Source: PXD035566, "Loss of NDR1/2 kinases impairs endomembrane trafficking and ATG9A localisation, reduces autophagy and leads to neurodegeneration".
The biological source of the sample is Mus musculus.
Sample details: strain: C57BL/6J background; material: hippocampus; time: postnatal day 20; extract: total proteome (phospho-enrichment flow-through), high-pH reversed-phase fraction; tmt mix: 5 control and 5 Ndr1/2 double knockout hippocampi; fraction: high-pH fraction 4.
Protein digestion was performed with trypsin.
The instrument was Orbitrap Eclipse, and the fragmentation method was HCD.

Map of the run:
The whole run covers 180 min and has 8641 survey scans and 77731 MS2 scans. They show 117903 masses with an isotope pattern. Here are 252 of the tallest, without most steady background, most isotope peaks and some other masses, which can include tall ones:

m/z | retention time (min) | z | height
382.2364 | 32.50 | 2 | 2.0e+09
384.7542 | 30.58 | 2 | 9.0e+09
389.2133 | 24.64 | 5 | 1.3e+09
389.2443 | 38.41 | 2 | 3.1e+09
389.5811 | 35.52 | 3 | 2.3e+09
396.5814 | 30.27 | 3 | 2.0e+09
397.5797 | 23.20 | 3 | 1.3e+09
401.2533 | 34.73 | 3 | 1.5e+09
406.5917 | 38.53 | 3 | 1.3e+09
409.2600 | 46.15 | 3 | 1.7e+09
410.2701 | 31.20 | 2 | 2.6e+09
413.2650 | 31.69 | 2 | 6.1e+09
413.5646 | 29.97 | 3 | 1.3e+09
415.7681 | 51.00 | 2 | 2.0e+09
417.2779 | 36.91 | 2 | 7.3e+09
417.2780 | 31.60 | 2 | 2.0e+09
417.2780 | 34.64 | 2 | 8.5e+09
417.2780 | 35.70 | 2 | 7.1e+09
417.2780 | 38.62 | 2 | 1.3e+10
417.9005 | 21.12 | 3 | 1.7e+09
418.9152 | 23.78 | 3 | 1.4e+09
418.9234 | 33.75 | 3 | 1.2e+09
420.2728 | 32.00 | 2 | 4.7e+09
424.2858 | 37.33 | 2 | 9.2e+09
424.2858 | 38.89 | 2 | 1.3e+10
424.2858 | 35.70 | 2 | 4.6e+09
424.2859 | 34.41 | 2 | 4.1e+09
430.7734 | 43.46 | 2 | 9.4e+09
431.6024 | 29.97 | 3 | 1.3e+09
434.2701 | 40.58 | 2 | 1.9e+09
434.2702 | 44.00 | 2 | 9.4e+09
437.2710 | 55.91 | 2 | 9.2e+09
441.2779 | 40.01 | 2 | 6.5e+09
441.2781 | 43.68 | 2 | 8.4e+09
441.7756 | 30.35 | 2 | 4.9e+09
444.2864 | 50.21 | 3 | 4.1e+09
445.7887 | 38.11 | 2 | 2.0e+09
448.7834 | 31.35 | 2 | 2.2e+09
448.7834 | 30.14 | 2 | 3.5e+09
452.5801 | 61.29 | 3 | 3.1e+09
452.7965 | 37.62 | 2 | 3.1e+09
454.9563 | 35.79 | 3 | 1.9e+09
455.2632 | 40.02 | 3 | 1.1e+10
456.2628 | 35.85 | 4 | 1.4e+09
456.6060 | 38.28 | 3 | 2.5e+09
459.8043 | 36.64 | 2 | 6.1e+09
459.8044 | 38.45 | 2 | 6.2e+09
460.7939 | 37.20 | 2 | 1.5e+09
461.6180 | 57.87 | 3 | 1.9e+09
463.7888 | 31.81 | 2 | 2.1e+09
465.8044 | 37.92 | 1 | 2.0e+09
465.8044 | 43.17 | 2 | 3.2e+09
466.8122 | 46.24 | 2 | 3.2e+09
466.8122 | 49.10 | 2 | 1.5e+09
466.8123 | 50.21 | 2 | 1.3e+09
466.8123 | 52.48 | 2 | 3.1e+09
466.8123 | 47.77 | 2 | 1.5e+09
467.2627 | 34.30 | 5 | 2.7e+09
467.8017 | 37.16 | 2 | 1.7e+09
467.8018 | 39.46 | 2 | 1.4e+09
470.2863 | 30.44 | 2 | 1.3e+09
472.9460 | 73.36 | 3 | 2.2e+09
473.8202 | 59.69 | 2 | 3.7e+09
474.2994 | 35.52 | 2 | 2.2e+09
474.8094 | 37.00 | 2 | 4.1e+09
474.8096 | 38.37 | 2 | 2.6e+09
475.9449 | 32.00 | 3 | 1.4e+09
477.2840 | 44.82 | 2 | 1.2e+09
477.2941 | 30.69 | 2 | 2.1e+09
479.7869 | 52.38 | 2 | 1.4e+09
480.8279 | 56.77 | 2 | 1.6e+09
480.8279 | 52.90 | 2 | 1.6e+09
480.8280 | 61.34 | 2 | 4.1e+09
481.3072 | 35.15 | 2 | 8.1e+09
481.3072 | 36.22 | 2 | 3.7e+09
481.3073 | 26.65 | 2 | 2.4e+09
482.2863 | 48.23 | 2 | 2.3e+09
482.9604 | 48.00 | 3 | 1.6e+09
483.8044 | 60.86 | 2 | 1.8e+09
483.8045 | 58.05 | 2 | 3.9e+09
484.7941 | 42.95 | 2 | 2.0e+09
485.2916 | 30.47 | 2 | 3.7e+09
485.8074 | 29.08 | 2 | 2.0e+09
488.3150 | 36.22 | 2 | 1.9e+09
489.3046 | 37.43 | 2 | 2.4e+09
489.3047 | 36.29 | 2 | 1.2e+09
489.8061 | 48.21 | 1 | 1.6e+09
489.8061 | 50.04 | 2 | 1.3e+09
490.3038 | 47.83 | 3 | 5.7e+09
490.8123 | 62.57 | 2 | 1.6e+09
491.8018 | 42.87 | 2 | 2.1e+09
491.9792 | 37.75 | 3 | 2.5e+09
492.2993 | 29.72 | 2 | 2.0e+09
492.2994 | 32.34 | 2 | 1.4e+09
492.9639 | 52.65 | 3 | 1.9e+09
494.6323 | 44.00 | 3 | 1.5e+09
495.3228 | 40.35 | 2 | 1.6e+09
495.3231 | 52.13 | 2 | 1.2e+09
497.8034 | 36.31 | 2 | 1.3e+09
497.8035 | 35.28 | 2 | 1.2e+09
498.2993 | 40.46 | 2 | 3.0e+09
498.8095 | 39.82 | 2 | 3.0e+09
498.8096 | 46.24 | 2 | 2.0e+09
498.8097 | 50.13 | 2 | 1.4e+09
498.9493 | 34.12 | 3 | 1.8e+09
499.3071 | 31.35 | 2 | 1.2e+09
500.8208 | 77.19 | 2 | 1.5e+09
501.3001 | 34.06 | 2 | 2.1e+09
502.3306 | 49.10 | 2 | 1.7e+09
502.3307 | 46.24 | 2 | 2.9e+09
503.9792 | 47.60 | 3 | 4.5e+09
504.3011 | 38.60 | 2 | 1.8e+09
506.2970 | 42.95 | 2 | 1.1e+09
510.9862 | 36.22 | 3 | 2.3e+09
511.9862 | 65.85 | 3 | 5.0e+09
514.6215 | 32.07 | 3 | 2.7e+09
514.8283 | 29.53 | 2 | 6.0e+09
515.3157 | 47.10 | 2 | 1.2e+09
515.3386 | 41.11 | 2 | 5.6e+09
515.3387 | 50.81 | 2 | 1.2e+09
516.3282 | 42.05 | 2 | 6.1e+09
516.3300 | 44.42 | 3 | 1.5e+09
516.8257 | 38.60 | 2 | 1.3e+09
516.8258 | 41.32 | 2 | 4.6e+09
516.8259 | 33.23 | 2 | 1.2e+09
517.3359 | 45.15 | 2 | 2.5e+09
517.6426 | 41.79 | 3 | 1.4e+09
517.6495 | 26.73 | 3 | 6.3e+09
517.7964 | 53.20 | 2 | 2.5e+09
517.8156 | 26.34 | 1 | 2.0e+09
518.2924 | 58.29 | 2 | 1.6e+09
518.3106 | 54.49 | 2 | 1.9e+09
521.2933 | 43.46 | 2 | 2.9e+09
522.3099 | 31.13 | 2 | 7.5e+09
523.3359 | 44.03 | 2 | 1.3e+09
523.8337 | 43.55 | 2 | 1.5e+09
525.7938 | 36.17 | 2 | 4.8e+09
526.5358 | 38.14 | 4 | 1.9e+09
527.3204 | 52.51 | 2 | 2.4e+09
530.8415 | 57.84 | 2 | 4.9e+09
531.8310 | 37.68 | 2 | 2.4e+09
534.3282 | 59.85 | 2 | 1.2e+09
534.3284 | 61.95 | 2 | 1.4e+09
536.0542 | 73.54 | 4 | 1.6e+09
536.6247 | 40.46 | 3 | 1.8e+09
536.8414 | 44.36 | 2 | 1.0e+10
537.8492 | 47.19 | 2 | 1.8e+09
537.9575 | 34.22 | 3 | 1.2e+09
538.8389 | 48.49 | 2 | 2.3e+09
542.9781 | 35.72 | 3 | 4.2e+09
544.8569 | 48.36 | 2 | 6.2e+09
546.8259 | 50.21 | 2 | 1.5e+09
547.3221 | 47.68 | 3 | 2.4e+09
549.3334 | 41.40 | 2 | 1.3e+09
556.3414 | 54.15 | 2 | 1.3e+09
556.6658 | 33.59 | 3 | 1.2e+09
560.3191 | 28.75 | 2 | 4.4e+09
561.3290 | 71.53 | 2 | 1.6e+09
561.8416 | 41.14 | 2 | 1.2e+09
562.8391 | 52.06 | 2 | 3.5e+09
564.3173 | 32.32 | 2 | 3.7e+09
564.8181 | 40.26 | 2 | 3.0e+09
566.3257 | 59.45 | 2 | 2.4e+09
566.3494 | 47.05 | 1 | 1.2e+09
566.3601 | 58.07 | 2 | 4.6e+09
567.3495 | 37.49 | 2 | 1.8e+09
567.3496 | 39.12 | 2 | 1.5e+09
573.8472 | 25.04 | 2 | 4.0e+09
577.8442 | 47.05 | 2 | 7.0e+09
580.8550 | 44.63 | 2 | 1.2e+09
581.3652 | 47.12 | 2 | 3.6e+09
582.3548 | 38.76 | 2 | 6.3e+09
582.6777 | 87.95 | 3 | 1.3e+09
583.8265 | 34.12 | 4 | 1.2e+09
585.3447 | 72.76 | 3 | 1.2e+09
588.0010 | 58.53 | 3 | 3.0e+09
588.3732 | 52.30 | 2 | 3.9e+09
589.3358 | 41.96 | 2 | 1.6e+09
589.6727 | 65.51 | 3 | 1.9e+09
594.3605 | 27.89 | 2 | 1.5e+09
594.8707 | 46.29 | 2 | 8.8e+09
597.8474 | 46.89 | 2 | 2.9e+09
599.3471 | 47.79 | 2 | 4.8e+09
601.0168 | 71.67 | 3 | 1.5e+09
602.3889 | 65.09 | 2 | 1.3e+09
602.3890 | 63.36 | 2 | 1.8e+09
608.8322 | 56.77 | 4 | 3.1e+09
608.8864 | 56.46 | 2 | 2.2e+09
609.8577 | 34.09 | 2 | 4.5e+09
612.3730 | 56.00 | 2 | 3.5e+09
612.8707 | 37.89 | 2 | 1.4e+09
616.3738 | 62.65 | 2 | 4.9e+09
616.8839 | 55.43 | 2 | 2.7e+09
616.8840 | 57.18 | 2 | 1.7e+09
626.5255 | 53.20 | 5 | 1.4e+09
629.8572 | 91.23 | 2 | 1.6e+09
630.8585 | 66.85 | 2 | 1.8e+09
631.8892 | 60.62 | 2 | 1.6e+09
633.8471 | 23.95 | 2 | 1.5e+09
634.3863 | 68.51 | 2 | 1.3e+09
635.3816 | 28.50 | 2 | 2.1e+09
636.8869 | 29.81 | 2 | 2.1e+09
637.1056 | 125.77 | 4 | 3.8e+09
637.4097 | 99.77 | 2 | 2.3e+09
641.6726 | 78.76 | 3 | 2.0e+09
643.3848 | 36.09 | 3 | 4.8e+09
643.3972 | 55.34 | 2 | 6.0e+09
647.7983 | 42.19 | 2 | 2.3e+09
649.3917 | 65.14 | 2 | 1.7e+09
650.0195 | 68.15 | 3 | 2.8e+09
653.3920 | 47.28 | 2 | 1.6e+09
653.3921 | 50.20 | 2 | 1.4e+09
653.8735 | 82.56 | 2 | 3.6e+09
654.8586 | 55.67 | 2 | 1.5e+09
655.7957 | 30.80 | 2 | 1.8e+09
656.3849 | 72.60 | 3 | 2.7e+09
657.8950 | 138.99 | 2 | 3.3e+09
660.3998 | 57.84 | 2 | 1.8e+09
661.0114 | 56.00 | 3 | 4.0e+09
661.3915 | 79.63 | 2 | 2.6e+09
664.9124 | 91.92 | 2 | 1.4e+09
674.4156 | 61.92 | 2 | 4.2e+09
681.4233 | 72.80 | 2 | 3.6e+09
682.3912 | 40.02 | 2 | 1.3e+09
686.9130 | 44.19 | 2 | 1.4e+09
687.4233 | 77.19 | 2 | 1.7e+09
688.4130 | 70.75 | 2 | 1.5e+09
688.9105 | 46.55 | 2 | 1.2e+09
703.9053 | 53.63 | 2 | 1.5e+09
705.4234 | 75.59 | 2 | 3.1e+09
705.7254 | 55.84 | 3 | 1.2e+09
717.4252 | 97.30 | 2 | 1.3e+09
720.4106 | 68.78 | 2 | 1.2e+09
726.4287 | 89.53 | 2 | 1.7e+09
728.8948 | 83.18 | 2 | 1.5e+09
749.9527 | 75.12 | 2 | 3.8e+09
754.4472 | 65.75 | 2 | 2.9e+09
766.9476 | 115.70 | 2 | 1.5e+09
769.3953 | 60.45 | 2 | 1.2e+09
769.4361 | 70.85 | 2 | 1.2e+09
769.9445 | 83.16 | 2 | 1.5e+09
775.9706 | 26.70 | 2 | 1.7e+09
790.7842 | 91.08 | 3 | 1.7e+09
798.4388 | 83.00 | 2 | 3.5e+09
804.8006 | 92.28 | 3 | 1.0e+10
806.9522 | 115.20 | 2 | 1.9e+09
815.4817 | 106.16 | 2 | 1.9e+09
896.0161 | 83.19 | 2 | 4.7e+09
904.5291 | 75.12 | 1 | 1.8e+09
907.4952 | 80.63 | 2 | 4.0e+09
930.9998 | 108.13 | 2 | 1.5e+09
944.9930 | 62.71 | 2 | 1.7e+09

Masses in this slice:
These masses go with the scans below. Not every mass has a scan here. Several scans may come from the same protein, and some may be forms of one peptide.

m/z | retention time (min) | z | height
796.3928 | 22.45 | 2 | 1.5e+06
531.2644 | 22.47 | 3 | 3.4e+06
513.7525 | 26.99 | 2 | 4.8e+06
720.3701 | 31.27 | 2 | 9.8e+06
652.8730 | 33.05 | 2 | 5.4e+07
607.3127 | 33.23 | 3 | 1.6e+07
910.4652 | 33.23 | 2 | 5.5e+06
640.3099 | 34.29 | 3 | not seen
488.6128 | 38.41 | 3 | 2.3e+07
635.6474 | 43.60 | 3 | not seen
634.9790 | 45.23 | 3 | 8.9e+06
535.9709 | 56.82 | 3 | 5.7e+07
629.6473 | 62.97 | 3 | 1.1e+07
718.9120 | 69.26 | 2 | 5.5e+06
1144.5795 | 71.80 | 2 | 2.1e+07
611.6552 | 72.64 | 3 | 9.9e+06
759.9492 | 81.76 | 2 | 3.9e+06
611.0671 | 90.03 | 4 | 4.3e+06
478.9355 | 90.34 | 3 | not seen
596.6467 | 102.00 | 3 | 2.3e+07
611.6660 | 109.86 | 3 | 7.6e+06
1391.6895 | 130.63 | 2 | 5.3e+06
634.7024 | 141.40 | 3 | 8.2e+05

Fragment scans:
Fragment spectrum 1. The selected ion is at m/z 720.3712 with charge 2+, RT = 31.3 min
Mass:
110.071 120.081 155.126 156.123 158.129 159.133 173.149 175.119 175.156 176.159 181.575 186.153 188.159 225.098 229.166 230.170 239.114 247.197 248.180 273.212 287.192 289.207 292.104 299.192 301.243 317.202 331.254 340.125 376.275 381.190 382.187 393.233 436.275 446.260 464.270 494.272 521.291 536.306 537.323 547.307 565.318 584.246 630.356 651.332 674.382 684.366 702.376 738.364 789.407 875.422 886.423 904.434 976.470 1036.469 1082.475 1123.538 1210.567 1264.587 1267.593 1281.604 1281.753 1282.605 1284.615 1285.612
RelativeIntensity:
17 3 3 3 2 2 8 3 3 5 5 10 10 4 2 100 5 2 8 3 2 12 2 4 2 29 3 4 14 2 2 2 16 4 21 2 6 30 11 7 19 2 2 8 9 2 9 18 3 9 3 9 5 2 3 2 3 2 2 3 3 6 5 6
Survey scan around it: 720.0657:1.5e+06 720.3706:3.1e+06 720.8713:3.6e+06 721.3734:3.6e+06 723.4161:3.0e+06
Matches: {"[TMT6plex]-SFTHSDC[Carbamidomethyl]K[TMT6plex]": 0.99}
Protein: Glutamate receptor ionotropic, NMDA 2B (Grin2b, Q01097)
Marked peaks: 110.07 [H immonium], 120.08 [F immonium], 225.10 [int. HS], 230.17 [tag ion], 239.11 [int. TH], 289.21 [a1], 317.20 [b1], 340.13 [int. HSD], 376.28 [y1], 436.28 [a2], 446.26 [b2-H2O], 464.27 [b2], 536.31 [y2], 537.32 [a3], 547.31 [b3-H2O], 565.32 [b3], 651.33 [y3], 674.38 [a4], 684.37 [b4-H2O], 702.38 [b4], 738.36 [y4], 789.41 [b5], 875.42 [y5], 886.42 [b6-H2O], 904.43 [b6], 976.47 [y6], 1123.54 [y7]

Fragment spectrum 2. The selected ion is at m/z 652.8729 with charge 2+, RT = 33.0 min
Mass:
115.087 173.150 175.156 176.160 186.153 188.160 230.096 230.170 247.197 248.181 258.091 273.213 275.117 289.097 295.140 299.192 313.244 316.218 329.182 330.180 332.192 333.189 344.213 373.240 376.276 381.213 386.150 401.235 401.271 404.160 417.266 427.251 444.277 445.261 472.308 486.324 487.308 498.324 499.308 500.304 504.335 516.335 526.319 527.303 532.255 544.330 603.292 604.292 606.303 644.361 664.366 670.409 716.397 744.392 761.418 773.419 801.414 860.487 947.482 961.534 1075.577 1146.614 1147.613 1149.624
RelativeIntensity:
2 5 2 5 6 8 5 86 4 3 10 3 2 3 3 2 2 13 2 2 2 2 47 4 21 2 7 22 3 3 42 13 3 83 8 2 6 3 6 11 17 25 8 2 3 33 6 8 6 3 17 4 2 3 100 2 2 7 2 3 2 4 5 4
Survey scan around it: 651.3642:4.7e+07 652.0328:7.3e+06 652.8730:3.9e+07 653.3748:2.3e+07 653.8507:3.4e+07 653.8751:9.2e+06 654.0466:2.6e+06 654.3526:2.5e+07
Matches: {"[TMT6plex]-NTVPC[Carbamidomethyl]QK[TMT6plex]": 0.99}
Protein: Glutamate receptor ionotropic, NMDA 2B (Grin2b, Q01097)
Marked peaks: 230.10 [int. PC[Carbamidomethyl]-CO], 230.17 [tag ion], 258.09 [int. PC[Carbamidomethyl]], 289.10 [int. C[Carbamidomethyl]Q], 316.22 [a1], 344.21 [b1], 376.28 [y1], 381.21 [y4^2+], 386.15 [int. PC[Carbamidomethyl]Q], 417.27 [a2], 427.25 [b2-H2O], 445.26 [b2], 486.32 [y2-H2O], 487.31 [y2-NH3], 504.34 [y2], 516.34 [a3], 526.32 [b3-H2O], 527.30 [b3-NH3], 544.33 [b3], 644.36 [precursor-NH3^2+], 664.37 [y3], 744.39 [y4-NH3], 761.42 [y4], 773.42 [a5], 801.41 [b5], 860.49 [y5], 961.53 [y6]

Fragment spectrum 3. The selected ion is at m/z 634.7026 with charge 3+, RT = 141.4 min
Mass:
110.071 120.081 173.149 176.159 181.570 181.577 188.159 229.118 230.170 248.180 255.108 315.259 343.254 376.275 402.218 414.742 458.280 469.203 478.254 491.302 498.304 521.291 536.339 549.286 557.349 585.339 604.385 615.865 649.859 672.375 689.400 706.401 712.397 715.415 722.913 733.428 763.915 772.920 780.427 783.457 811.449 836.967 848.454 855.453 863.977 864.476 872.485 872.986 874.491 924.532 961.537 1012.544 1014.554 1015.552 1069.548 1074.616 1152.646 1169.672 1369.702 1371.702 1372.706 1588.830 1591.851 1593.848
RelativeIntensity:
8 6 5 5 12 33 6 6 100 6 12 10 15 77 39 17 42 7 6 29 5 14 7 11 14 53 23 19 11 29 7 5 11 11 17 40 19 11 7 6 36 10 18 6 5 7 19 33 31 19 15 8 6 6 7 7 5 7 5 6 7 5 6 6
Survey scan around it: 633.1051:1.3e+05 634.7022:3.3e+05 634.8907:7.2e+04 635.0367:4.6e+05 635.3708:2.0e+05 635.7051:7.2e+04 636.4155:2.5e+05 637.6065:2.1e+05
Matches: {"[TMT6plex]-LDVDRILDELDK[TMT6plex]": 0.99}
Protein: RNA polymerase II-associated protein 3 (Rpap3, Q9D706)
Marked peaks: 229.12 [int. LD], 230.17 [tag ion], 315.26 [a1], 343.25 [b1], 376.28 [y1], 414.74 [b5^2+], 458.28 [b2], 491.30 [y2], 498.30 [int. DRIL], 557.35 [b3], 585.34 [b8^2+], 604.39 [y3], 615.87 [y8^2+], 649.86 [b9^2+], 672.38 [b4], 706.40 [b10^2+], 715.42 [y4-H2O], 722.91 [y10^2+], 733.43 [y4], 763.92 [b11^2+], 780.43 [y11^2+], 811.45 [b5-NH3], 848.45 [y5], 924.53 [b6-NH3], 961.54 [y6], 1074.62 [y7], 1152.65 [b8-NH3], 1169.67 [b8]

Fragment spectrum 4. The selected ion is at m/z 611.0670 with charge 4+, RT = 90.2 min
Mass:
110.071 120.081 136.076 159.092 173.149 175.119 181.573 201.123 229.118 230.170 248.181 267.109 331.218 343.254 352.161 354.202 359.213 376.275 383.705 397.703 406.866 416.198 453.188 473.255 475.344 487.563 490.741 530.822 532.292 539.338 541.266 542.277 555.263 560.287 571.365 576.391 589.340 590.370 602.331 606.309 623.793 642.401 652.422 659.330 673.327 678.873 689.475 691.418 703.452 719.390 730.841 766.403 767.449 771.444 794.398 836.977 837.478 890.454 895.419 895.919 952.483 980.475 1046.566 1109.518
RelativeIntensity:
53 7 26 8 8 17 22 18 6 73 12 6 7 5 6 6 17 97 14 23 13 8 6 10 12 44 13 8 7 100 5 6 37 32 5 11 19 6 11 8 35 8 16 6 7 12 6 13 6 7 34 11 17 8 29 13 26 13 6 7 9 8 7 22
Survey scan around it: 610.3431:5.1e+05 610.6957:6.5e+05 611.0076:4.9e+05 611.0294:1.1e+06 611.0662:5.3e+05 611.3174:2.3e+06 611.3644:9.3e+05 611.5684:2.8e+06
Matches: {"[TMT6plex]-ENSPHWEHVDLTDIYK[TMT6plex]": 0.99}
Protein: Glutamate receptor ionotropic, NMDA 2B (Grin2b, Q01097)
Marked peaks: 110.07 [H immonium], 136.08 [Y immonium], 159.09 [W immonium], 201.12 [int. DL-CO], 229.12 [int. DL], 230.17 [tag ion], 267.11 [int. EH], 331.22 [a1], 352.16 [int. HVD], 359.21 [b1], 376.28 [y1], 397.70 [b5^2+], 416.20 [b8^3+], 453.19 [int. HWE], 473.26 [b2], 487.56 [b10^3+], 490.74 [b6^2+], 532.29 [a3], 539.34 [y2], 542.28 [b3-H2O], 555.26 [b7^2+], 560.29 [b3], 589.34 [y8-H2O^2+], 623.79 [b8^2+], 652.42 [y3], 673.33 [b9^2+], 730.84 [b10^2+], 766.40 [a5], 767.45 [y4], 794.40 [b5], 895.42 [b13^2+], 895.92 [b13^2+ isotope], 952.48 [a6], 980.48 [b6], 1109.52 [b7]

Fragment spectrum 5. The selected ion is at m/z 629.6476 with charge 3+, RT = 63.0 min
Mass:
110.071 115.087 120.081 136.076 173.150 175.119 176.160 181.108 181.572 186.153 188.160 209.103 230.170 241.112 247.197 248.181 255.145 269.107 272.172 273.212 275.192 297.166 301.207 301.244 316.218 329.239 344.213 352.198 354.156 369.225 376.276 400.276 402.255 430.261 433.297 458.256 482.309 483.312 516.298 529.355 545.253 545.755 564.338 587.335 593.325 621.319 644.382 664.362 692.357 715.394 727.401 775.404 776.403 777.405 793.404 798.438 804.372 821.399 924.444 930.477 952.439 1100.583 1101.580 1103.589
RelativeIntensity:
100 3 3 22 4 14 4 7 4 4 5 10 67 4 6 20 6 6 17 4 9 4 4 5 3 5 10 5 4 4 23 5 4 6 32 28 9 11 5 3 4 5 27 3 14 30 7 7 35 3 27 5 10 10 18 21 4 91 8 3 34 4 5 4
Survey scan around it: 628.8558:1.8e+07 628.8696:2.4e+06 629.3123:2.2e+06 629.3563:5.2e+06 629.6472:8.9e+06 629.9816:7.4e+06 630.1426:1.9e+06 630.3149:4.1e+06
Matches: {"[TMT6plex]-NNYAEMHAYMGK[TMT6plex]": 0.99}
Protein: Glutamate receptor ionotropic, NMDA 2B (Grin2b, Q01097)
Marked peaks: 110.07 [H immonium], 136.08 [Y immonium], 181.11 [int. HA-CO], 209.10 [int. HA], 230.17 [tag ion], 241.11 [int. MH-CO], 269.11 [int. MH], 316.22 [a1], 344.21 [b1], 376.28 [y1], 430.26 [a2], 433.30 [y2], 458.26 [b2], 545.25 [b7^2+], 545.76 [b7^2+ isotope], 564.34 [y3], 593.33 [a3], 621.32 [b3], 664.36 [a4], 692.36 [b4], 727.40 [y4], 793.40 [a5], 798.44 [y5], 804.37 [b5-NH3], 821.40 [b5], 924.44 [a6], 952.44 [b6]

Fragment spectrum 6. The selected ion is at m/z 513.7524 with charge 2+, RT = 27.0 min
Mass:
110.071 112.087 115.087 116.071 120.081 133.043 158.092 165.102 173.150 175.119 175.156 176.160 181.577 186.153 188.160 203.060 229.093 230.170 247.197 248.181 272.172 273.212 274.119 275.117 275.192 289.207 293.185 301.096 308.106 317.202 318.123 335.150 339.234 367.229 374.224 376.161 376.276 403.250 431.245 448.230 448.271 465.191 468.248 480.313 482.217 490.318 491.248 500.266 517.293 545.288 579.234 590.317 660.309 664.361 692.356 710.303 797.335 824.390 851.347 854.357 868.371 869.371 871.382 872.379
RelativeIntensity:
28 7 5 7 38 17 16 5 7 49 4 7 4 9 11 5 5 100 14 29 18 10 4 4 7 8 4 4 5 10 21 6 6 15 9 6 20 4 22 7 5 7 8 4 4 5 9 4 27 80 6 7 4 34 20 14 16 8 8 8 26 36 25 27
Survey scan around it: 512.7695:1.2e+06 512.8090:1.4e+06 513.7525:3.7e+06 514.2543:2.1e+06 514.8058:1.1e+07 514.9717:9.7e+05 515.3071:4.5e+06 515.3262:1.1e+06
Matches: {"[TMT6plex]-SGGNFC[Carbamidomethyl]R": 0.99}
Protein: Glutamate receptor ionotropic, NMDA 2B (Grin2b, Q01097)
Marked peaks: 112.09 [R-NH3 immonium], 120.08 [F immonium], 133.04 [C(cam) immonium], 158.09 [y1-NH3], 175.12 [y1], 229.09 [int. GGN], 230.17 [tag ion], 289.21 [a1], 317.20 [b1], 318.12 [y2-NH3], 335.15 [y2], 374.22 [b2], 376.16 [int. GGNF], 403.25 [a3], 431.25 [b3], 465.19 [y3-NH3], 482.22 [y3], 517.29 [a4], 545.29 [b4], 579.23 [y4-NH3], 664.36 [a5], 692.36 [b5], 710.30 [y6]

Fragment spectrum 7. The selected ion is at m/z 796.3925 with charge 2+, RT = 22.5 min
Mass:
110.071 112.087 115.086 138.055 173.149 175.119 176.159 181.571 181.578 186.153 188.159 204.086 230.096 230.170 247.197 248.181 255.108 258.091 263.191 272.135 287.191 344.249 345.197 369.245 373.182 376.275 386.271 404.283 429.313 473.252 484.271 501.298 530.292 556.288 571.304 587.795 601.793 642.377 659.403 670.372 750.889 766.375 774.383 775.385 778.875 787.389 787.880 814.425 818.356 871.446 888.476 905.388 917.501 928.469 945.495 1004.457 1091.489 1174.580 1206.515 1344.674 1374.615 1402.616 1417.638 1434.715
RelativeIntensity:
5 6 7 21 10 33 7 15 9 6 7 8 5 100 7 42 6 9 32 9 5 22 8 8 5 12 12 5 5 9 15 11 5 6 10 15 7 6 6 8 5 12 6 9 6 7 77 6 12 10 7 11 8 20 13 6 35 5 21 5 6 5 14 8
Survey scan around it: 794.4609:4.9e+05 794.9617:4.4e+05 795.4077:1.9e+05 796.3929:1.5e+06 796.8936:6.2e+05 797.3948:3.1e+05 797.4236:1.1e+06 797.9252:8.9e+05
Matches: {"[TMT6plex]-RDSVSGGGPC[Carbamidomethyl]TNR": 0.99}
Protein: Glutamate receptor ionotropic, NMDA 2B (Grin2b, Q01097)
Marked peaks: 112.09 [R-NH3 immonium], 175.12 [y1], 230.10 [int. PC[Carbamidomethyl]-CO], 230.17 [tag ion], 258.09 [int. PC[Carbamidomethyl]], 272.14 [y2-NH3], 373.18 [y3-NH3], 386.27 [b1], 473.25 [b8^2+], 484.27 [b2-NH3], 501.30 [b2], 571.30 [b3-NH3], 601.79 [b10^2+], 670.37 [b4-NH3], 787.39 [precursor-H2O^2+], 787.88 [precursor-NH3^2+], 814.43 [b6-NH3], 818.36 [y8], 871.45 [b7-NH3], 888.48 [b7], 905.39 [y9], 917.50 [a8], 928.47 [b8-NH3], 945.50 [b8], 1004.46 [y10], 1091.49 [y11], 1206.52 [y12]

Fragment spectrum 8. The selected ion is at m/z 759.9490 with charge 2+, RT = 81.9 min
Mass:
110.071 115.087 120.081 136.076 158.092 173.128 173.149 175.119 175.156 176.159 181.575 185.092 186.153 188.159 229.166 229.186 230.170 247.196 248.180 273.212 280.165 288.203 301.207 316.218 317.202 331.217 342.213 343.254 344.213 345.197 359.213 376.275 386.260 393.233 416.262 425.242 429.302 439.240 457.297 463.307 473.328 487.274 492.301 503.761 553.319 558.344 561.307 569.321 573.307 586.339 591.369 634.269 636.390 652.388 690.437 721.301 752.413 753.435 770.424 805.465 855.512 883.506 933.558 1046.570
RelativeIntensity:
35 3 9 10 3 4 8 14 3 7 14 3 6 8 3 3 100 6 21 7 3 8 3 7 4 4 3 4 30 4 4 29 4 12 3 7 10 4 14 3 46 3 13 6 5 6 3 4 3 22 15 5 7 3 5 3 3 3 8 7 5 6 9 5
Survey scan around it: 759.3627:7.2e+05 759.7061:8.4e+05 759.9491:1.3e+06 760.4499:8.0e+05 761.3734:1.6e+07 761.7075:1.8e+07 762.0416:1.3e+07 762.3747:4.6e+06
Matches: {"[TMT6plex]-NIEPSLYPK[TMT6plex]": 0.99}
Protein: RNA polymerase II-associated protein 3 (Rpap3, Q9D706)
Marked peaks: 136.08 [Y immonium], 230.17 [tag ion], 316.22 [a1], 344.21 [b1], 376.28 [y1], 429.30 [a2], 457.30 [b2], 473.33 [y2], 558.34 [a3], 586.34 [b3], 636.39 [y3], 752.41 [b5-H2O], 770.42 [b5], 855.51 [a6], 883.51 [b6], 933.56 [y6], 1046.57 [b7]

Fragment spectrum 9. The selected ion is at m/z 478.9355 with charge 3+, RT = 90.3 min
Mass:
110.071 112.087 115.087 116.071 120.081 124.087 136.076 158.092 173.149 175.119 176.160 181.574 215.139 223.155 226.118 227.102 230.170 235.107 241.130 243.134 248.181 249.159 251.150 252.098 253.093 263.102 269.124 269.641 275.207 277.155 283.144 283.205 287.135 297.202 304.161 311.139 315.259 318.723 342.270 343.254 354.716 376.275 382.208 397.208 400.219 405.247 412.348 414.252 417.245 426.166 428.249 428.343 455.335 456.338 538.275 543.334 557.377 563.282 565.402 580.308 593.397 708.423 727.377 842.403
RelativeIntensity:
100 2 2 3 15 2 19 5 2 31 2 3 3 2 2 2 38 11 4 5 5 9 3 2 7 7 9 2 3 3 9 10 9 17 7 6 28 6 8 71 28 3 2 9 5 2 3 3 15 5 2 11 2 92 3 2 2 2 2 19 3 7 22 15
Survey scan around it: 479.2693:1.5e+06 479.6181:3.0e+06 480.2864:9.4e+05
Matches: {"[TMT6plex]-ILHDFYIER": 0.99}
Protein: RNA polymerase II-associated protein 3 (Rpap3, Q9D706)
Marked peaks: 110.07 [H immonium], 112.09 [R-NH3 immonium], 120.08 [F immonium], 136.08 [Y immonium], 158.09 [y1-NH3], 175.12 [y1], 215.14 [int. IE-CO], 223.16 [int. LH-CO], 230.17 [tag ion], 235.11 [int. DF-CO], 243.13 [int. IE], 249.16 [int. YI-CO], 251.15 [int. LH], 253.09 [int. HD], 263.10 [int. DF], 277.16 [int. YI], 283.14 [int. FY-CO], 287.14 [y2-NH3], 297.20 [b3^2+], 304.16 [y2], 311.14 [int. FY], 315.26 [a1], 343.25 [b1], 354.72 [b4^2+], 400.22 [y3-NH3], 417.25 [y3], 426.17 [int. DFY], 428.25 [b5^2+], 428.34 [a2], 456.34 [b2], 563.28 [y4-NH3], 565.40 [a3], 580.31 [y4], 593.40 [b3], 708.42 [b4], 727.38 [y5], 842.40 [y6]

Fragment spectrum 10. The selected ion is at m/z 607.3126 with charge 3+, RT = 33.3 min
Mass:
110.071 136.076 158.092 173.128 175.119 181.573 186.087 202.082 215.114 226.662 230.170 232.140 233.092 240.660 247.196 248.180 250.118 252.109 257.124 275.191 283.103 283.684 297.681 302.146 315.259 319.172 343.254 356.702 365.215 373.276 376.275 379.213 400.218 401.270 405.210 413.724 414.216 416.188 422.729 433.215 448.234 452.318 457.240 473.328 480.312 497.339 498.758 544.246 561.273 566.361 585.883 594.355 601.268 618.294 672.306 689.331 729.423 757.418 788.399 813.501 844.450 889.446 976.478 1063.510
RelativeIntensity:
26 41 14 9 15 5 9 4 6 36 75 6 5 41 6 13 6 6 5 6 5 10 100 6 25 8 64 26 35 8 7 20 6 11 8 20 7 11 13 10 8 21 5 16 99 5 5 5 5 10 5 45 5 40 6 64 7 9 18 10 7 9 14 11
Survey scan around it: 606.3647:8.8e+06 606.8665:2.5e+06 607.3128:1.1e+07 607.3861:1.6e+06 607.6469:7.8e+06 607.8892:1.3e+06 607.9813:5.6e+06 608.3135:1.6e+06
Matches: {"[TMT6plex]-LHNYSSTVAGQNSGR": 0.99}
Protein: Glutamate receptor ionotropic, NMDA 2B (Grin2b, Q01097)
Marked peaks: 110.07 [H immonium], 136.08 [Y immonium], 158.09 [y1-NH3], 175.12 [y1], 186.09 [int. GQ], 202.08 [int. NS], 215.11 [y2-NH3], 230.17 [tag ion], 232.14 [y2], 240.66 [b2^2+], 252.11 [int. HN], 257.12 [int. AGQ], 297.68 [b3^2+], 302.15 [y3-NH3], 315.26 [a1], 319.17 [y3], 343.25 [b1], 379.21 [b4^2+], 413.72 [b5-H2O^2+], 414.22 [b5-NH3^2+], 416.19 [y4-NH3], 422.73 [b5^2+], 433.22 [y4], 452.32 [a2], 457.24 [b6-H2O^2+], 480.31 [b2], 544.25 [y5-NH3], 561.27 [y5], 566.36 [a3], 594.36 [b3], 601.27 [y6-NH3], 618.29 [y6], 672.31 [y7-NH3], 689.33 [y7], 729.42 [a4], 757.42 [b4], 788.40 [y8], 844.45 [b5], 889.45 [y9], 976.48 [y10], 1063.51 [y11]

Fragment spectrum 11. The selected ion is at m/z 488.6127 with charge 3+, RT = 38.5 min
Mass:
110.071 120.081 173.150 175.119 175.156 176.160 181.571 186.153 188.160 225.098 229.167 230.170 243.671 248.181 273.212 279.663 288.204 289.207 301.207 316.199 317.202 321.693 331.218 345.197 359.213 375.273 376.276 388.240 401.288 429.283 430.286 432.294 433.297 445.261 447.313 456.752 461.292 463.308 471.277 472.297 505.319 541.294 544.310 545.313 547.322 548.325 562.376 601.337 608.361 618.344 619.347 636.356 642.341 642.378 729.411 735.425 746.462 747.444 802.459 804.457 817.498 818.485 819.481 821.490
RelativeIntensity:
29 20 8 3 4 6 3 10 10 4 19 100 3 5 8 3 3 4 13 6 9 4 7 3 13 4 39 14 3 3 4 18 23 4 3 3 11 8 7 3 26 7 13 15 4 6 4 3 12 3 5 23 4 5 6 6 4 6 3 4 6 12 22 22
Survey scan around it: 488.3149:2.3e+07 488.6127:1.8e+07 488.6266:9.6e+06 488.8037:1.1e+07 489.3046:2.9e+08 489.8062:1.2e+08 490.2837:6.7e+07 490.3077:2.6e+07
Matches: {"[TMT6plex]-ASTFVSHEK[TMT6plex]": 0.99}
Protein: LETM1 domain-containing protein 1 (Letmd1, Q924L1)
Marked peaks: 110.07 [H immonium], 120.08 [F immonium], 230.17 [tag ion], 273.21 [a1], 301.21 [b1], 321.69 [y3^2+], 376.28 [y1], 388.24 [b2], 461.29 [a3], 471.28 [b3-H2O], 505.32 [y2], 608.36 [a4], 618.34 [b4-H2O], 636.36 [b4], 642.38 [y3], 729.41 [y4], 735.43 [b5]

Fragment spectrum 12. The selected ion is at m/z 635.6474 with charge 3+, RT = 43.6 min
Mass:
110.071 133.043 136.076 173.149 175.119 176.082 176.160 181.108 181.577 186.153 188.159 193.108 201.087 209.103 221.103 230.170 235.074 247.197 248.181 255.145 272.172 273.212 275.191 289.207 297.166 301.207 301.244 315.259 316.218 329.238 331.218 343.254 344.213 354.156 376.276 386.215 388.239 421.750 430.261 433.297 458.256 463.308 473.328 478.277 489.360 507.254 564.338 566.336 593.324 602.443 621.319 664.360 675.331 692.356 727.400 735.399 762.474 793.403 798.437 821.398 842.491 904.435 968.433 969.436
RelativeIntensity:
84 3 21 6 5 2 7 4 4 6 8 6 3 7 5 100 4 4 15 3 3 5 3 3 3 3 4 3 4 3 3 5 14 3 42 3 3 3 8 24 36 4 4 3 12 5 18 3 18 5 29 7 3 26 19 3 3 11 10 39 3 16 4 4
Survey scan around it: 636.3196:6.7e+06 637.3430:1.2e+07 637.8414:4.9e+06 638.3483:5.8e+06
Matches: {"[TMT6plex]-NNYAEM[Oxidation]HAYMGK[TMT6plex] selected as M+2": 0.99}
Protein: Glutamate receptor ionotropic, NMDA 2B (Grin2b, Q01097)
Marked peaks: 110.07 [H immonium], 136.08 [Y immonium], 181.11 [int. HA-CO], 201.09 [int. AE], 209.10 [int. HA], 230.17 [tag ion], 316.22 [a1], 344.21 [b1], 376.28 [y1], 430.26 [a2], 433.30 [y2], 458.26 [b2], 564.34 [y3], 593.32 [a3], 621.32 [b3], 664.36 [a4], 675.33 [b4-NH3], 692.36 [b4], 727.40 [y4], 793.40 [a5], 798.44 [y5], 821.40 [b5], 904.44 [b6-CH4SO], 968.43 [b6], 969.44 [b6 isotope]

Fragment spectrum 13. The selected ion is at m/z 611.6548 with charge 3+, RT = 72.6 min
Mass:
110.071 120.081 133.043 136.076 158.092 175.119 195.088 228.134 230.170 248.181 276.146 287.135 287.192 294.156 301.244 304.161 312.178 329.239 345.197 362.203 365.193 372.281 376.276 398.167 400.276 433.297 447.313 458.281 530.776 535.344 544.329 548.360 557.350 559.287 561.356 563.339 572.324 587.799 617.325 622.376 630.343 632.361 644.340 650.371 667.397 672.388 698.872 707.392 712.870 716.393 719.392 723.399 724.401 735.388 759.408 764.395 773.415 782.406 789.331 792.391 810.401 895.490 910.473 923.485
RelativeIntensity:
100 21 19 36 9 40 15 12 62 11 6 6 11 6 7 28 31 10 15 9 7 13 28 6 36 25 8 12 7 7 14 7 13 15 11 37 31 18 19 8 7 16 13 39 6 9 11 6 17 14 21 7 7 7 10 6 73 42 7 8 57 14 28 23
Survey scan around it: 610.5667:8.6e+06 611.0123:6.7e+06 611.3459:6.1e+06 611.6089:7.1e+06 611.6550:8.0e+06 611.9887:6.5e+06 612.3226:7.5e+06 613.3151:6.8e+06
Matches: {"[TMT6plex]-GIYSC[Carbamidomethyl]IHGVAIEER": 0.99}
Protein: Glutamate receptor ionotropic, NMDA 2B (Grin2b, Q01097)
Marked peaks: 110.07 [H immonium], 133.04 [C(cam) immonium], 136.08 [Y immonium], 158.09 [y1-NH3], 175.12 [y1], 195.09 [int. HG], 228.13 [int. GVA], 230.17 [tag ion], 287.14 [y2-NH3], 287.19 [b1], 294.16 [int. HGV], 304.16 [y2], 365.19 [int. HGVA], 372.28 [a2], 400.28 [b2], 530.78 [b7^2+], 535.34 [a3], 559.29 [b8^2+], 563.34 [b3], 617.33 [y5], 622.38 [a4], 632.36 [b4-H2O], 644.34 [b10^2+], 650.37 [b4], 716.39 [y6], 773.42 [y7], 782.41 [a5], 792.39 [b5-H2O], 810.40 [b5], 895.49 [a6], 910.47 [y8], 923.49 [b6]

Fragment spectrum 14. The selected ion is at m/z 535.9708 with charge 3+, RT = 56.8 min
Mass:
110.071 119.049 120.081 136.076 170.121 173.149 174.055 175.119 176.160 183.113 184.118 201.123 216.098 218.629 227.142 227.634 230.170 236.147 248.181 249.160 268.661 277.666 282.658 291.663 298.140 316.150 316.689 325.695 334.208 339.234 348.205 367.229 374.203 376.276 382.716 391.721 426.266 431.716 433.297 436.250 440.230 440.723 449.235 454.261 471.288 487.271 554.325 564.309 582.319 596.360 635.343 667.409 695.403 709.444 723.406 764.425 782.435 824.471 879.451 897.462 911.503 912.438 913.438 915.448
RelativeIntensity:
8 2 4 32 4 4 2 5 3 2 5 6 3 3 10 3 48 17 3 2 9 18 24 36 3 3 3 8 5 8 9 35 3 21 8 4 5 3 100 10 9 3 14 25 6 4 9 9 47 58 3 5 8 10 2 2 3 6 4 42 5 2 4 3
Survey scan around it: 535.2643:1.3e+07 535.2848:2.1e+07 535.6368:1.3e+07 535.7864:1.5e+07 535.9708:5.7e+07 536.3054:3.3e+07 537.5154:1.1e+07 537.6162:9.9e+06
Matches: {"[TMT6plex]-HSQLSDLYGK[TMT6plex]": 0.99}
Protein: Glutamate receptor ionotropic, NMDA 2B (Grin2b, Q01097)
Marked peaks: 110.07 [H immonium], 136.08 [Y immonium], 183.11 [int. LS-H2O], 184.12 [b1^2+], 201.12 [int. LS], 216.10 [int. SQ], 218.63 [b2-H2O^2+], 227.63 [b2^2+], 230.17 [tag ion], 282.66 [b3-H2O^2+], 291.66 [b3^2+], 298.14 [int. LSD-H2O], 316.15 [int. LSD], 339.23 [a1], 348.21 [b4^2+], 367.23 [b1], 376.28 [y1], 382.72 [b5-H2O^2+], 391.72 [b5^2+], 426.27 [a2], 433.30 [y2], 436.25 [b2-H2O], 440.23 [b6-H2O^2+], 440.72 [b6-NH3^2+], 449.24 [b6^2+], 454.26 [b2], 554.33 [a3], 564.31 [b3-H2O], 582.32 [b3], 596.36 [y3], 667.41 [a4], 695.40 [b4], 709.44 [y4], 764.43 [b5-H2O], 782.44 [b5], 824.47 [y5], 879.45 [b6-H2O], 897.46 [b6], 911.50 [y6]

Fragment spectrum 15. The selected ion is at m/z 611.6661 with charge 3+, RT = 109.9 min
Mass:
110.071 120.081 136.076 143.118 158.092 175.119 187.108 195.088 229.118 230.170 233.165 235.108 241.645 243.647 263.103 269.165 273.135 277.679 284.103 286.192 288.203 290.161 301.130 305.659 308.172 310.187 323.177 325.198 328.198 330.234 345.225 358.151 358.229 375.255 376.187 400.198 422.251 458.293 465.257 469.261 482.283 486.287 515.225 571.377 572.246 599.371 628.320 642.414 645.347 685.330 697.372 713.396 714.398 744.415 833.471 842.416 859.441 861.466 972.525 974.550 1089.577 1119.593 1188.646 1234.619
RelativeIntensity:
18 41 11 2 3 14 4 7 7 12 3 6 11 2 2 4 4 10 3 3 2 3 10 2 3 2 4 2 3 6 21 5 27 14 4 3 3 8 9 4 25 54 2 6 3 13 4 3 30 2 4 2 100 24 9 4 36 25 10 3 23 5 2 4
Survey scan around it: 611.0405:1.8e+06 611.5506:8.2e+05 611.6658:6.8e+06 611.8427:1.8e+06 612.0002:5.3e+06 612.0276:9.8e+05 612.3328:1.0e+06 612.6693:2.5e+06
Matches: {"[TMT6plex]-QQIDFLDVYHGLR": 0.99}
Protein: LETM1 domain-containing protein 1 (Letmd1, Q924L1)
Marked peaks: 110.07 [H immonium], 120.08 [F immonium], 136.08 [Y immonium], 158.09 [y1-NH3], 175.12 [y1], 195.09 [int. HG], 229.12 [int. ID], 230.17 [tag ion], 235.11 [int. DF-CO], 241.65 [y4^2+], 263.10 [int. DF], 273.14 [int. YH-CO], 288.20 [y2], 301.13 [int. YH], 308.17 [int. HGL], 323.18 [y5^2+], 328.20 [y3-NH3], 330.23 [a1], 345.23 [y3], 358.15 [int. YHG], 358.23 [b1], 376.19 [int. IDF], 400.20 [int. VYH], 458.29 [a2], 465.26 [y4-NH3], 469.26 [b2-NH3], 482.28 [y4], 486.29 [b2], 515.23 [int. DVYH], 571.38 [a3], 599.37 [b3], 628.32 [y5-NH3], 645.35 [y5], 697.37 [b4-NH3], 714.40 [b4], 744.42 [y6], 833.47 [a5], 842.42 [y7-NH3], 859.44 [y7], 861.47 [b5], 972.53 [y8], 974.55 [b6], 1089.58 [b7], 1119.59 [y9], 1188.65 [b8], 1234.62 [y10]

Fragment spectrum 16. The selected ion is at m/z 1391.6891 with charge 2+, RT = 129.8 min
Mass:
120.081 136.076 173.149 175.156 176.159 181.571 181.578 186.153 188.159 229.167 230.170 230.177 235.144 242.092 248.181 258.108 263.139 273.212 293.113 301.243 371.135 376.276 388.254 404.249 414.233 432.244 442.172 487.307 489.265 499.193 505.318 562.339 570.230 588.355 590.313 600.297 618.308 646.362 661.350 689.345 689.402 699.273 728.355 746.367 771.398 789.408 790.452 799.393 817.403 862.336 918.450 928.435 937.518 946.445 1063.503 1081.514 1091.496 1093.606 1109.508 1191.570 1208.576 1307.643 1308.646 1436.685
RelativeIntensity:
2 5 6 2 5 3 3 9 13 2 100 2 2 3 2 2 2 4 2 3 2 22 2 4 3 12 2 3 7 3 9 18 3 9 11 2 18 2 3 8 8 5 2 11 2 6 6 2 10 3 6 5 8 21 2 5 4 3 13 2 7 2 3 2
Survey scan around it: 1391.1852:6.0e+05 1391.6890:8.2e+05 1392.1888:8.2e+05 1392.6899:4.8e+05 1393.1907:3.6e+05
Matches: unknown

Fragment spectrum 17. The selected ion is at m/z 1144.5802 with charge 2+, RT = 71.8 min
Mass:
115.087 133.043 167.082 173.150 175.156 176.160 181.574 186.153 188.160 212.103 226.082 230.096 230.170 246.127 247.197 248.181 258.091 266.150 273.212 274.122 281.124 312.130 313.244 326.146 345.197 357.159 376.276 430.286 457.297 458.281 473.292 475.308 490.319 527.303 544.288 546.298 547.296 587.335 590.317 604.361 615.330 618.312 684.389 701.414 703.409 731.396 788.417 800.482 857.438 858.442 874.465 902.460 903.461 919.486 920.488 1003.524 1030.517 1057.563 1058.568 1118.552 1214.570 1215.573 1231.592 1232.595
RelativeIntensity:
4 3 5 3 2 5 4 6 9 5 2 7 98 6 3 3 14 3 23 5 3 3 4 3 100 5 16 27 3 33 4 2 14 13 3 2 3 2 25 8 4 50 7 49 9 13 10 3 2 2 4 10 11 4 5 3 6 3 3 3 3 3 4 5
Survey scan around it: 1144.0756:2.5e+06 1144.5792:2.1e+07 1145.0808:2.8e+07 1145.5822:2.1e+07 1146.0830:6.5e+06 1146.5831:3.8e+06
Matches: {"[TMT6plex]-DIC[Carbamidomethyl]IGNQSNPC[Carbamidomethyl]VPNNK[TMT6plex]": 0.99}
Protein: Glutamate receptor ionotropic, NMDA 2B (Grin2b, Q01097)
Marked peaks: 133.04 [C(cam) immonium], 212.10 [int. NP], 230.10 [int. PC[Carbamidomethyl]-CO], 230.17 [tag ion], 246.13 [int. IC[Carbamidomethyl]-CO], 258.09 [int. PC[Carbamidomethyl]], 274.12 [int. IC[Carbamidomethyl]], 326.15 [int. PNN], 345.20 [b1], 357.16 [int. PC[Carbamidomethyl]V], 376.28 [y1], 430.29 [a2], 458.28 [b2], 473.29 [y2-NH3], 490.32 [y2], 587.34 [y3-NH3], 590.32 [a3], 604.36 [y3], 618.31 [b3], 684.39 [y4-NH3], 701.41 [y4], 731.40 [b4], 788.42 [b5], 800.48 [y5], 874.47 [a6], 902.46 [b6], 903.46 [b6 isotope], 1030.52 [b7], 1057.56 [y7], 1058.57 [y7 isotope], 1214.57 [b9-NH3], 1215.57 [b9-NH3 isotope], 1231.59 [b9], 1232.60 [b9 isotope]

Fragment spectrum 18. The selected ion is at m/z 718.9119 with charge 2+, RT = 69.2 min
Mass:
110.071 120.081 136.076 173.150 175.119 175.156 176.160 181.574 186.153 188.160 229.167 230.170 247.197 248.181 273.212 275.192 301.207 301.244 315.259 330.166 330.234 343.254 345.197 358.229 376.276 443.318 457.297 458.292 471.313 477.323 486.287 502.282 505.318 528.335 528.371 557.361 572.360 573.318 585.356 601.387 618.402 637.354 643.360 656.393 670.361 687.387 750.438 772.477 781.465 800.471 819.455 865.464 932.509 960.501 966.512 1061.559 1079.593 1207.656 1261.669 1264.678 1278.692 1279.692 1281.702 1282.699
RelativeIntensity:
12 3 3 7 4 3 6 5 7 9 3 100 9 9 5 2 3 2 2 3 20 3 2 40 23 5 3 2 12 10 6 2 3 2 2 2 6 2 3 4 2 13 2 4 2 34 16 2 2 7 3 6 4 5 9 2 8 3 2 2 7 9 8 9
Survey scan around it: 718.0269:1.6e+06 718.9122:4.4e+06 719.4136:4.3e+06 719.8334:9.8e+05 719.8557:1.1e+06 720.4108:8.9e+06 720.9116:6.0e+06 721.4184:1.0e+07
Matches: {"[TMT6plex]-QLTDLC[Carbamidomethyl]TK[TMT6plex]": 0.99}
Protein: LETM1 domain-containing protein 1 (Letmd1, Q924L1)
Marked peaks: 230.17 [tag ion], 330.17 [int. LTD], 330.23 [a1], 358.23 [b1], 376.28 [y1], 443.32 [a2], 471.31 [b2], 477.32 [y2], 572.36 [b3], 637.35 [y3], 670.36 [b4-NH3], 687.39 [b4], 750.44 [y4], 772.48 [a5], 800.47 [b5], 865.46 [y5], 932.51 [a6], 960.50 [b6], 966.51 [y6], 1061.56 [b7], 1079.59 [y7]
Probable co-eluting peptide: [TMT6plex]-AGQVAYLEK[TMT6plex] (2+, m/z 718.93): 486.29 [b3], 505.32 [y2], 585.36 [b4], 618.40 [y3], 656.39 [b5], 781.47 [y4], 819.46 [b6]

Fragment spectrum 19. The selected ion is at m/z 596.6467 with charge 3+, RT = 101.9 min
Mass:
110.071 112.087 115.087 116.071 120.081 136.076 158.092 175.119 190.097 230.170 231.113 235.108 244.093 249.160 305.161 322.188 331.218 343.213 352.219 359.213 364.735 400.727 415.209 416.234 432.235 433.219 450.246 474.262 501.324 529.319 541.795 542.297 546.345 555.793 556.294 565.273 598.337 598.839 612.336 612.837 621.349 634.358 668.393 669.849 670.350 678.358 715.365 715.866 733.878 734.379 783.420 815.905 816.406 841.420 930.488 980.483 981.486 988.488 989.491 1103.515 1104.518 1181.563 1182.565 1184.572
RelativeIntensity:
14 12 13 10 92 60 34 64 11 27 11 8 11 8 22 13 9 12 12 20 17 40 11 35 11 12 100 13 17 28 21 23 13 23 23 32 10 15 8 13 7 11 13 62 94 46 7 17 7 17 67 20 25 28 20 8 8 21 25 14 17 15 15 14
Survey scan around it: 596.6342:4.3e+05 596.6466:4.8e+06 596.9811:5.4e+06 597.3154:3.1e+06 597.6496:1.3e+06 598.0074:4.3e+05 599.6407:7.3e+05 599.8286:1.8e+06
Matches: {"[TMT6plex]-EGLRDFYLDQFR": 0.99}
Protein: Glutamate receptor ionotropic, NMDA 2B (Grin2b, Q01097)
Marked peaks: 112.09 [R-NH3 immonium], 120.08 [F immonium], 136.08 [Y immonium], 158.09 [y1-NH3], 175.12 [y1], 230.17 [tag ion], 244.09 [int. DQ], 305.16 [y2-NH3], 322.19 [y2], 331.22 [a1], 343.21 [b4^2+], 359.21 [b1], 400.73 [b5^2+], 416.23 [b2], 432.24 [y3-H2O], 433.22 [y3-NH3], 450.25 [y3], 474.26 [b6^2+], 501.32 [a3], 529.32 [b3], 555.79 [b7^2+], 556.29 [b7^2+ isotope], 565.27 [y4], 612.34 [b8^2+], 612.84 [b8^2+ isotope], 668.39 [b4-NH3], 669.85 [b9^2+], 670.35 [b9^2+ isotope], 678.36 [y5], 715.37 [y11^2+], 733.88 [b10^2+], 783.42 [b5-NH3], 841.42 [y6], 930.49 [b6-NH3], 988.49 [y7], 989.49 [y7 isotope], 1103.52 [y8], 1104.52 [y8 isotope]

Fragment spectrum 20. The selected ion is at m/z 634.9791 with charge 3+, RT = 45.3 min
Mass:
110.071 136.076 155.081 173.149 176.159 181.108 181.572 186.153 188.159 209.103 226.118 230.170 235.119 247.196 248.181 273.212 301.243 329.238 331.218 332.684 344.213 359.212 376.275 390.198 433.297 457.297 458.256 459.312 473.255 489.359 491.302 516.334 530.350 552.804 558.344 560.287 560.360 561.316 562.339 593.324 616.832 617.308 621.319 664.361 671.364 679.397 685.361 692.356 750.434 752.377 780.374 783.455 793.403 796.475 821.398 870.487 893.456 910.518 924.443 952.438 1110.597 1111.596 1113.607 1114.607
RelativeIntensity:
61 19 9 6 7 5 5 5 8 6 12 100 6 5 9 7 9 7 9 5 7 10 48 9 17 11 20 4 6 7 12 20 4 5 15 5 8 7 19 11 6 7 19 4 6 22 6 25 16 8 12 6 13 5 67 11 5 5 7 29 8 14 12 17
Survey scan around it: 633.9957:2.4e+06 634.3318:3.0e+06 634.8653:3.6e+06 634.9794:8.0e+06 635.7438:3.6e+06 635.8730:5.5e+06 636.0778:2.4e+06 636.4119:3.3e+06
Against scan 5, this peptide measures about 15.99 Da heavier. Shared peaks include scan 5's b1, b2, b3, b4, b5, b6, y1 and y2.
Matches: {"[TMT6plex]-NNYAEMHAYM[Oxidation]GK[TMT6plex]": 0.98}
Protein: Glutamate receptor ionotropic, NMDA 2B (Grin2b, Q01097)
Marked peaks: 110.07 [H immonium], 136.08 [Y immonium], 230.17 [tag ion], 344.21 [b1], 376.28 [y1], 433.30 [y2], 458.26 [b2], 516.33 [y3-CH4SO], 593.32 [a3], 621.32 [b3], 664.36 [a4], 679.40 [y4-CH4SO], 692.36 [b4], 750.43 [y5-CH4SO], 793.40 [a5], 821.40 [b5], 924.44 [a6], 952.44 [b6]
Probable co-eluting peptide: [TMT6plex]-ENSGYLK[TMT6plex] (2+, m/z 634.87): 473.26 [b2], 489.36 [y2], 560.29 [b3], 617.31 [b4], 780.37 [b5], 796.48 [y5], 893.46 [b6], 910.52 [y6]

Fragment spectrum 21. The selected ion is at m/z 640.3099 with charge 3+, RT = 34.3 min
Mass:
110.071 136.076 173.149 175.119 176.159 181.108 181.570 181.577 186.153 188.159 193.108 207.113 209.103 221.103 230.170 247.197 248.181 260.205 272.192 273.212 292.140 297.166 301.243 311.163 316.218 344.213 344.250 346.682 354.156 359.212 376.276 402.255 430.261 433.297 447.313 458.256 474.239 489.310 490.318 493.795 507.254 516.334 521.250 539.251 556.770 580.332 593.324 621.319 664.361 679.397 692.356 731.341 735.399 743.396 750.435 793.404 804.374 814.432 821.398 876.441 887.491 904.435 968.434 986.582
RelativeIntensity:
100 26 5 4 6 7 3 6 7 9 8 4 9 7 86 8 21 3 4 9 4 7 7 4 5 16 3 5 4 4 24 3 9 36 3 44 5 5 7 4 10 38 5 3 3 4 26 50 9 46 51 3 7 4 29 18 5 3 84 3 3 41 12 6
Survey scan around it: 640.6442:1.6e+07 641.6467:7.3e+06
Relative to scan 20, the neutral mass is about 15.99 Da heavier. The peaks in common include scan 20's b1, b2, b3, b4, b5, y1 and y2. Shifted by that mass: scan 20's b6 to 968.43.
Matches: {"[TMT6plex]-NNYAEM[Oxidation]HAYM[Oxidation]GK[TMT6plex]": 0.99}
Protein: Glutamate receptor ionotropic, NMDA 2B (Grin2b, Q01097)
Marked peaks: 110.07 [H immonium], 136.08 [Y immonium], 181.11 [int. HA-CO], 209.10 [int. HA], 230.17 [tag ion], 316.22 [a1], 344.21 [b1], 376.28 [y1], 430.26 [a2], 433.30 [y2], 458.26 [b2], 516.33 [y3-CH4SO], 580.33 [y3], 593.32 [a3], 621.32 [b3], 664.36 [a4], 679.40 [y4-CH4SO], 692.36 [b4], 731.34 [y10^2+], 743.40 [y4], 750.44 [y5-CH4SO], 793.40 [a5], 804.37 [b5-NH3], 814.43 [y5], 821.40 [b5], 887.49 [y6-CH4SO], 904.44 [b6-CH4SO], 968.43 [b6]

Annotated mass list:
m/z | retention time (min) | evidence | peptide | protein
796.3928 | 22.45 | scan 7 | [TMT6plex]-RDSVSGGGPC[Carbamidomethyl]TNR | Grin2b
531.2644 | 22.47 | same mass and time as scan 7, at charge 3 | [TMT6plex]-RDSVSGGGPC[Carbamidomethyl]TNR | Grin2b
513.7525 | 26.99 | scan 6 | [TMT6plex]-SGGNFC[Carbamidomethyl]R | Grin2b
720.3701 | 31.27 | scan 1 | [TMT6plex]-SFTHSDC[Carbamidomethyl]K[TMT6plex] | Grin2b
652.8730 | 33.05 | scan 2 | [TMT6plex]-NTVPC[Carbamidomethyl]QK[TMT6plex] | Grin2b
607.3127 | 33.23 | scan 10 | [TMT6plex]-LHNYSSTVAGQNSGR | Grin2b
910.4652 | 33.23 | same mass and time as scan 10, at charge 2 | [TMT6plex]-LHNYSSTVAGQNSGR | Grin2b
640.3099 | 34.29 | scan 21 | [TMT6plex]-NNYAEM[Oxidation]HAYM[Oxidation]GK[TMT6plex] | Grin2b
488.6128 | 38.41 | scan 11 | [TMT6plex]-ASTFVSHEK[TMT6plex] | Letmd1
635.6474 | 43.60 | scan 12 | [TMT6plex]-NNYAEM[Oxidation]HAYMGK[TMT6plex] selected as M+2 | Grin2b
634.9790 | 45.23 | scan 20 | [TMT6plex]-NNYAEMHAYM[Oxidation]GK[TMT6plex] | Grin2b
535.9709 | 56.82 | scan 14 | [TMT6plex]-HSQLSDLYGK[TMT6plex] | Grin2b
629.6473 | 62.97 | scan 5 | [TMT6plex]-NNYAEMHAYMGK[TMT6plex] | Grin2b
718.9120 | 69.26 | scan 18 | [TMT6plex]-QLTDLC[Carbamidomethyl]TK[TMT6plex] | Letmd1
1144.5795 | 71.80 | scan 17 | [TMT6plex]-DIC[Carbamidomethyl]IGNQSNPC[Carbamidomethyl]VPNNK[TMT6plex] | Grin2b
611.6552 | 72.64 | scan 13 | [TMT6plex]-GIYSC[Carbamidomethyl]IHGVAIEER | Grin2b
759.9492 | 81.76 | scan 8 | [TMT6plex]-NIEPSLYPK[TMT6plex] | Rpap3
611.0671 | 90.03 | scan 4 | [TMT6plex]-ENSPHWEHVDLTDIYK[TMT6plex] | Grin2b
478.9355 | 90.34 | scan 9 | [TMT6plex]-ILHDFYIER | Rpap3
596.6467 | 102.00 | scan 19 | [TMT6plex]-EGLRDFYLDQFR | Grin2b
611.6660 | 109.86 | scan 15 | [TMT6plex]-QQIDFLDVYHGLR | Letmd1
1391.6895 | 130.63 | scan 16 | no label | -
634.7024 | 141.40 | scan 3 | [TMT6plex]-LDVDRILDELDK[TMT6plex] | Rpap3

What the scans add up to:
- Scans 1, 2, 4, 5, 6, 7, 10, 12, 13, 14, 17, 19, 20 and 21: 11 peptides of Glutamate receptor ionotropic, NMDA 2B (Grin2b, Q01097). These scans cover residues 432-438, 697-708, 867-880, 940-947, 1032-1041, 1127-1138, 1141-1156, 1164-1176, 1210-1216, 1222-1236 and 1443-1458 of its 1482 residues.
- Scans 3, 8 and 9: 3 peptides of RNA polymerase II-associated protein 3 (Rpap3, Q9D706). These scans cover residues 97-108, 567-575 and 592-600 of its 660 residues.
- Scans 11, 15 and 18: 3 peptides of LETM1 domain-containing protein 1 (Letmd1, Q924L1). These scans cover residues 175-187, 201-209 and 213-220 of its 360 residues.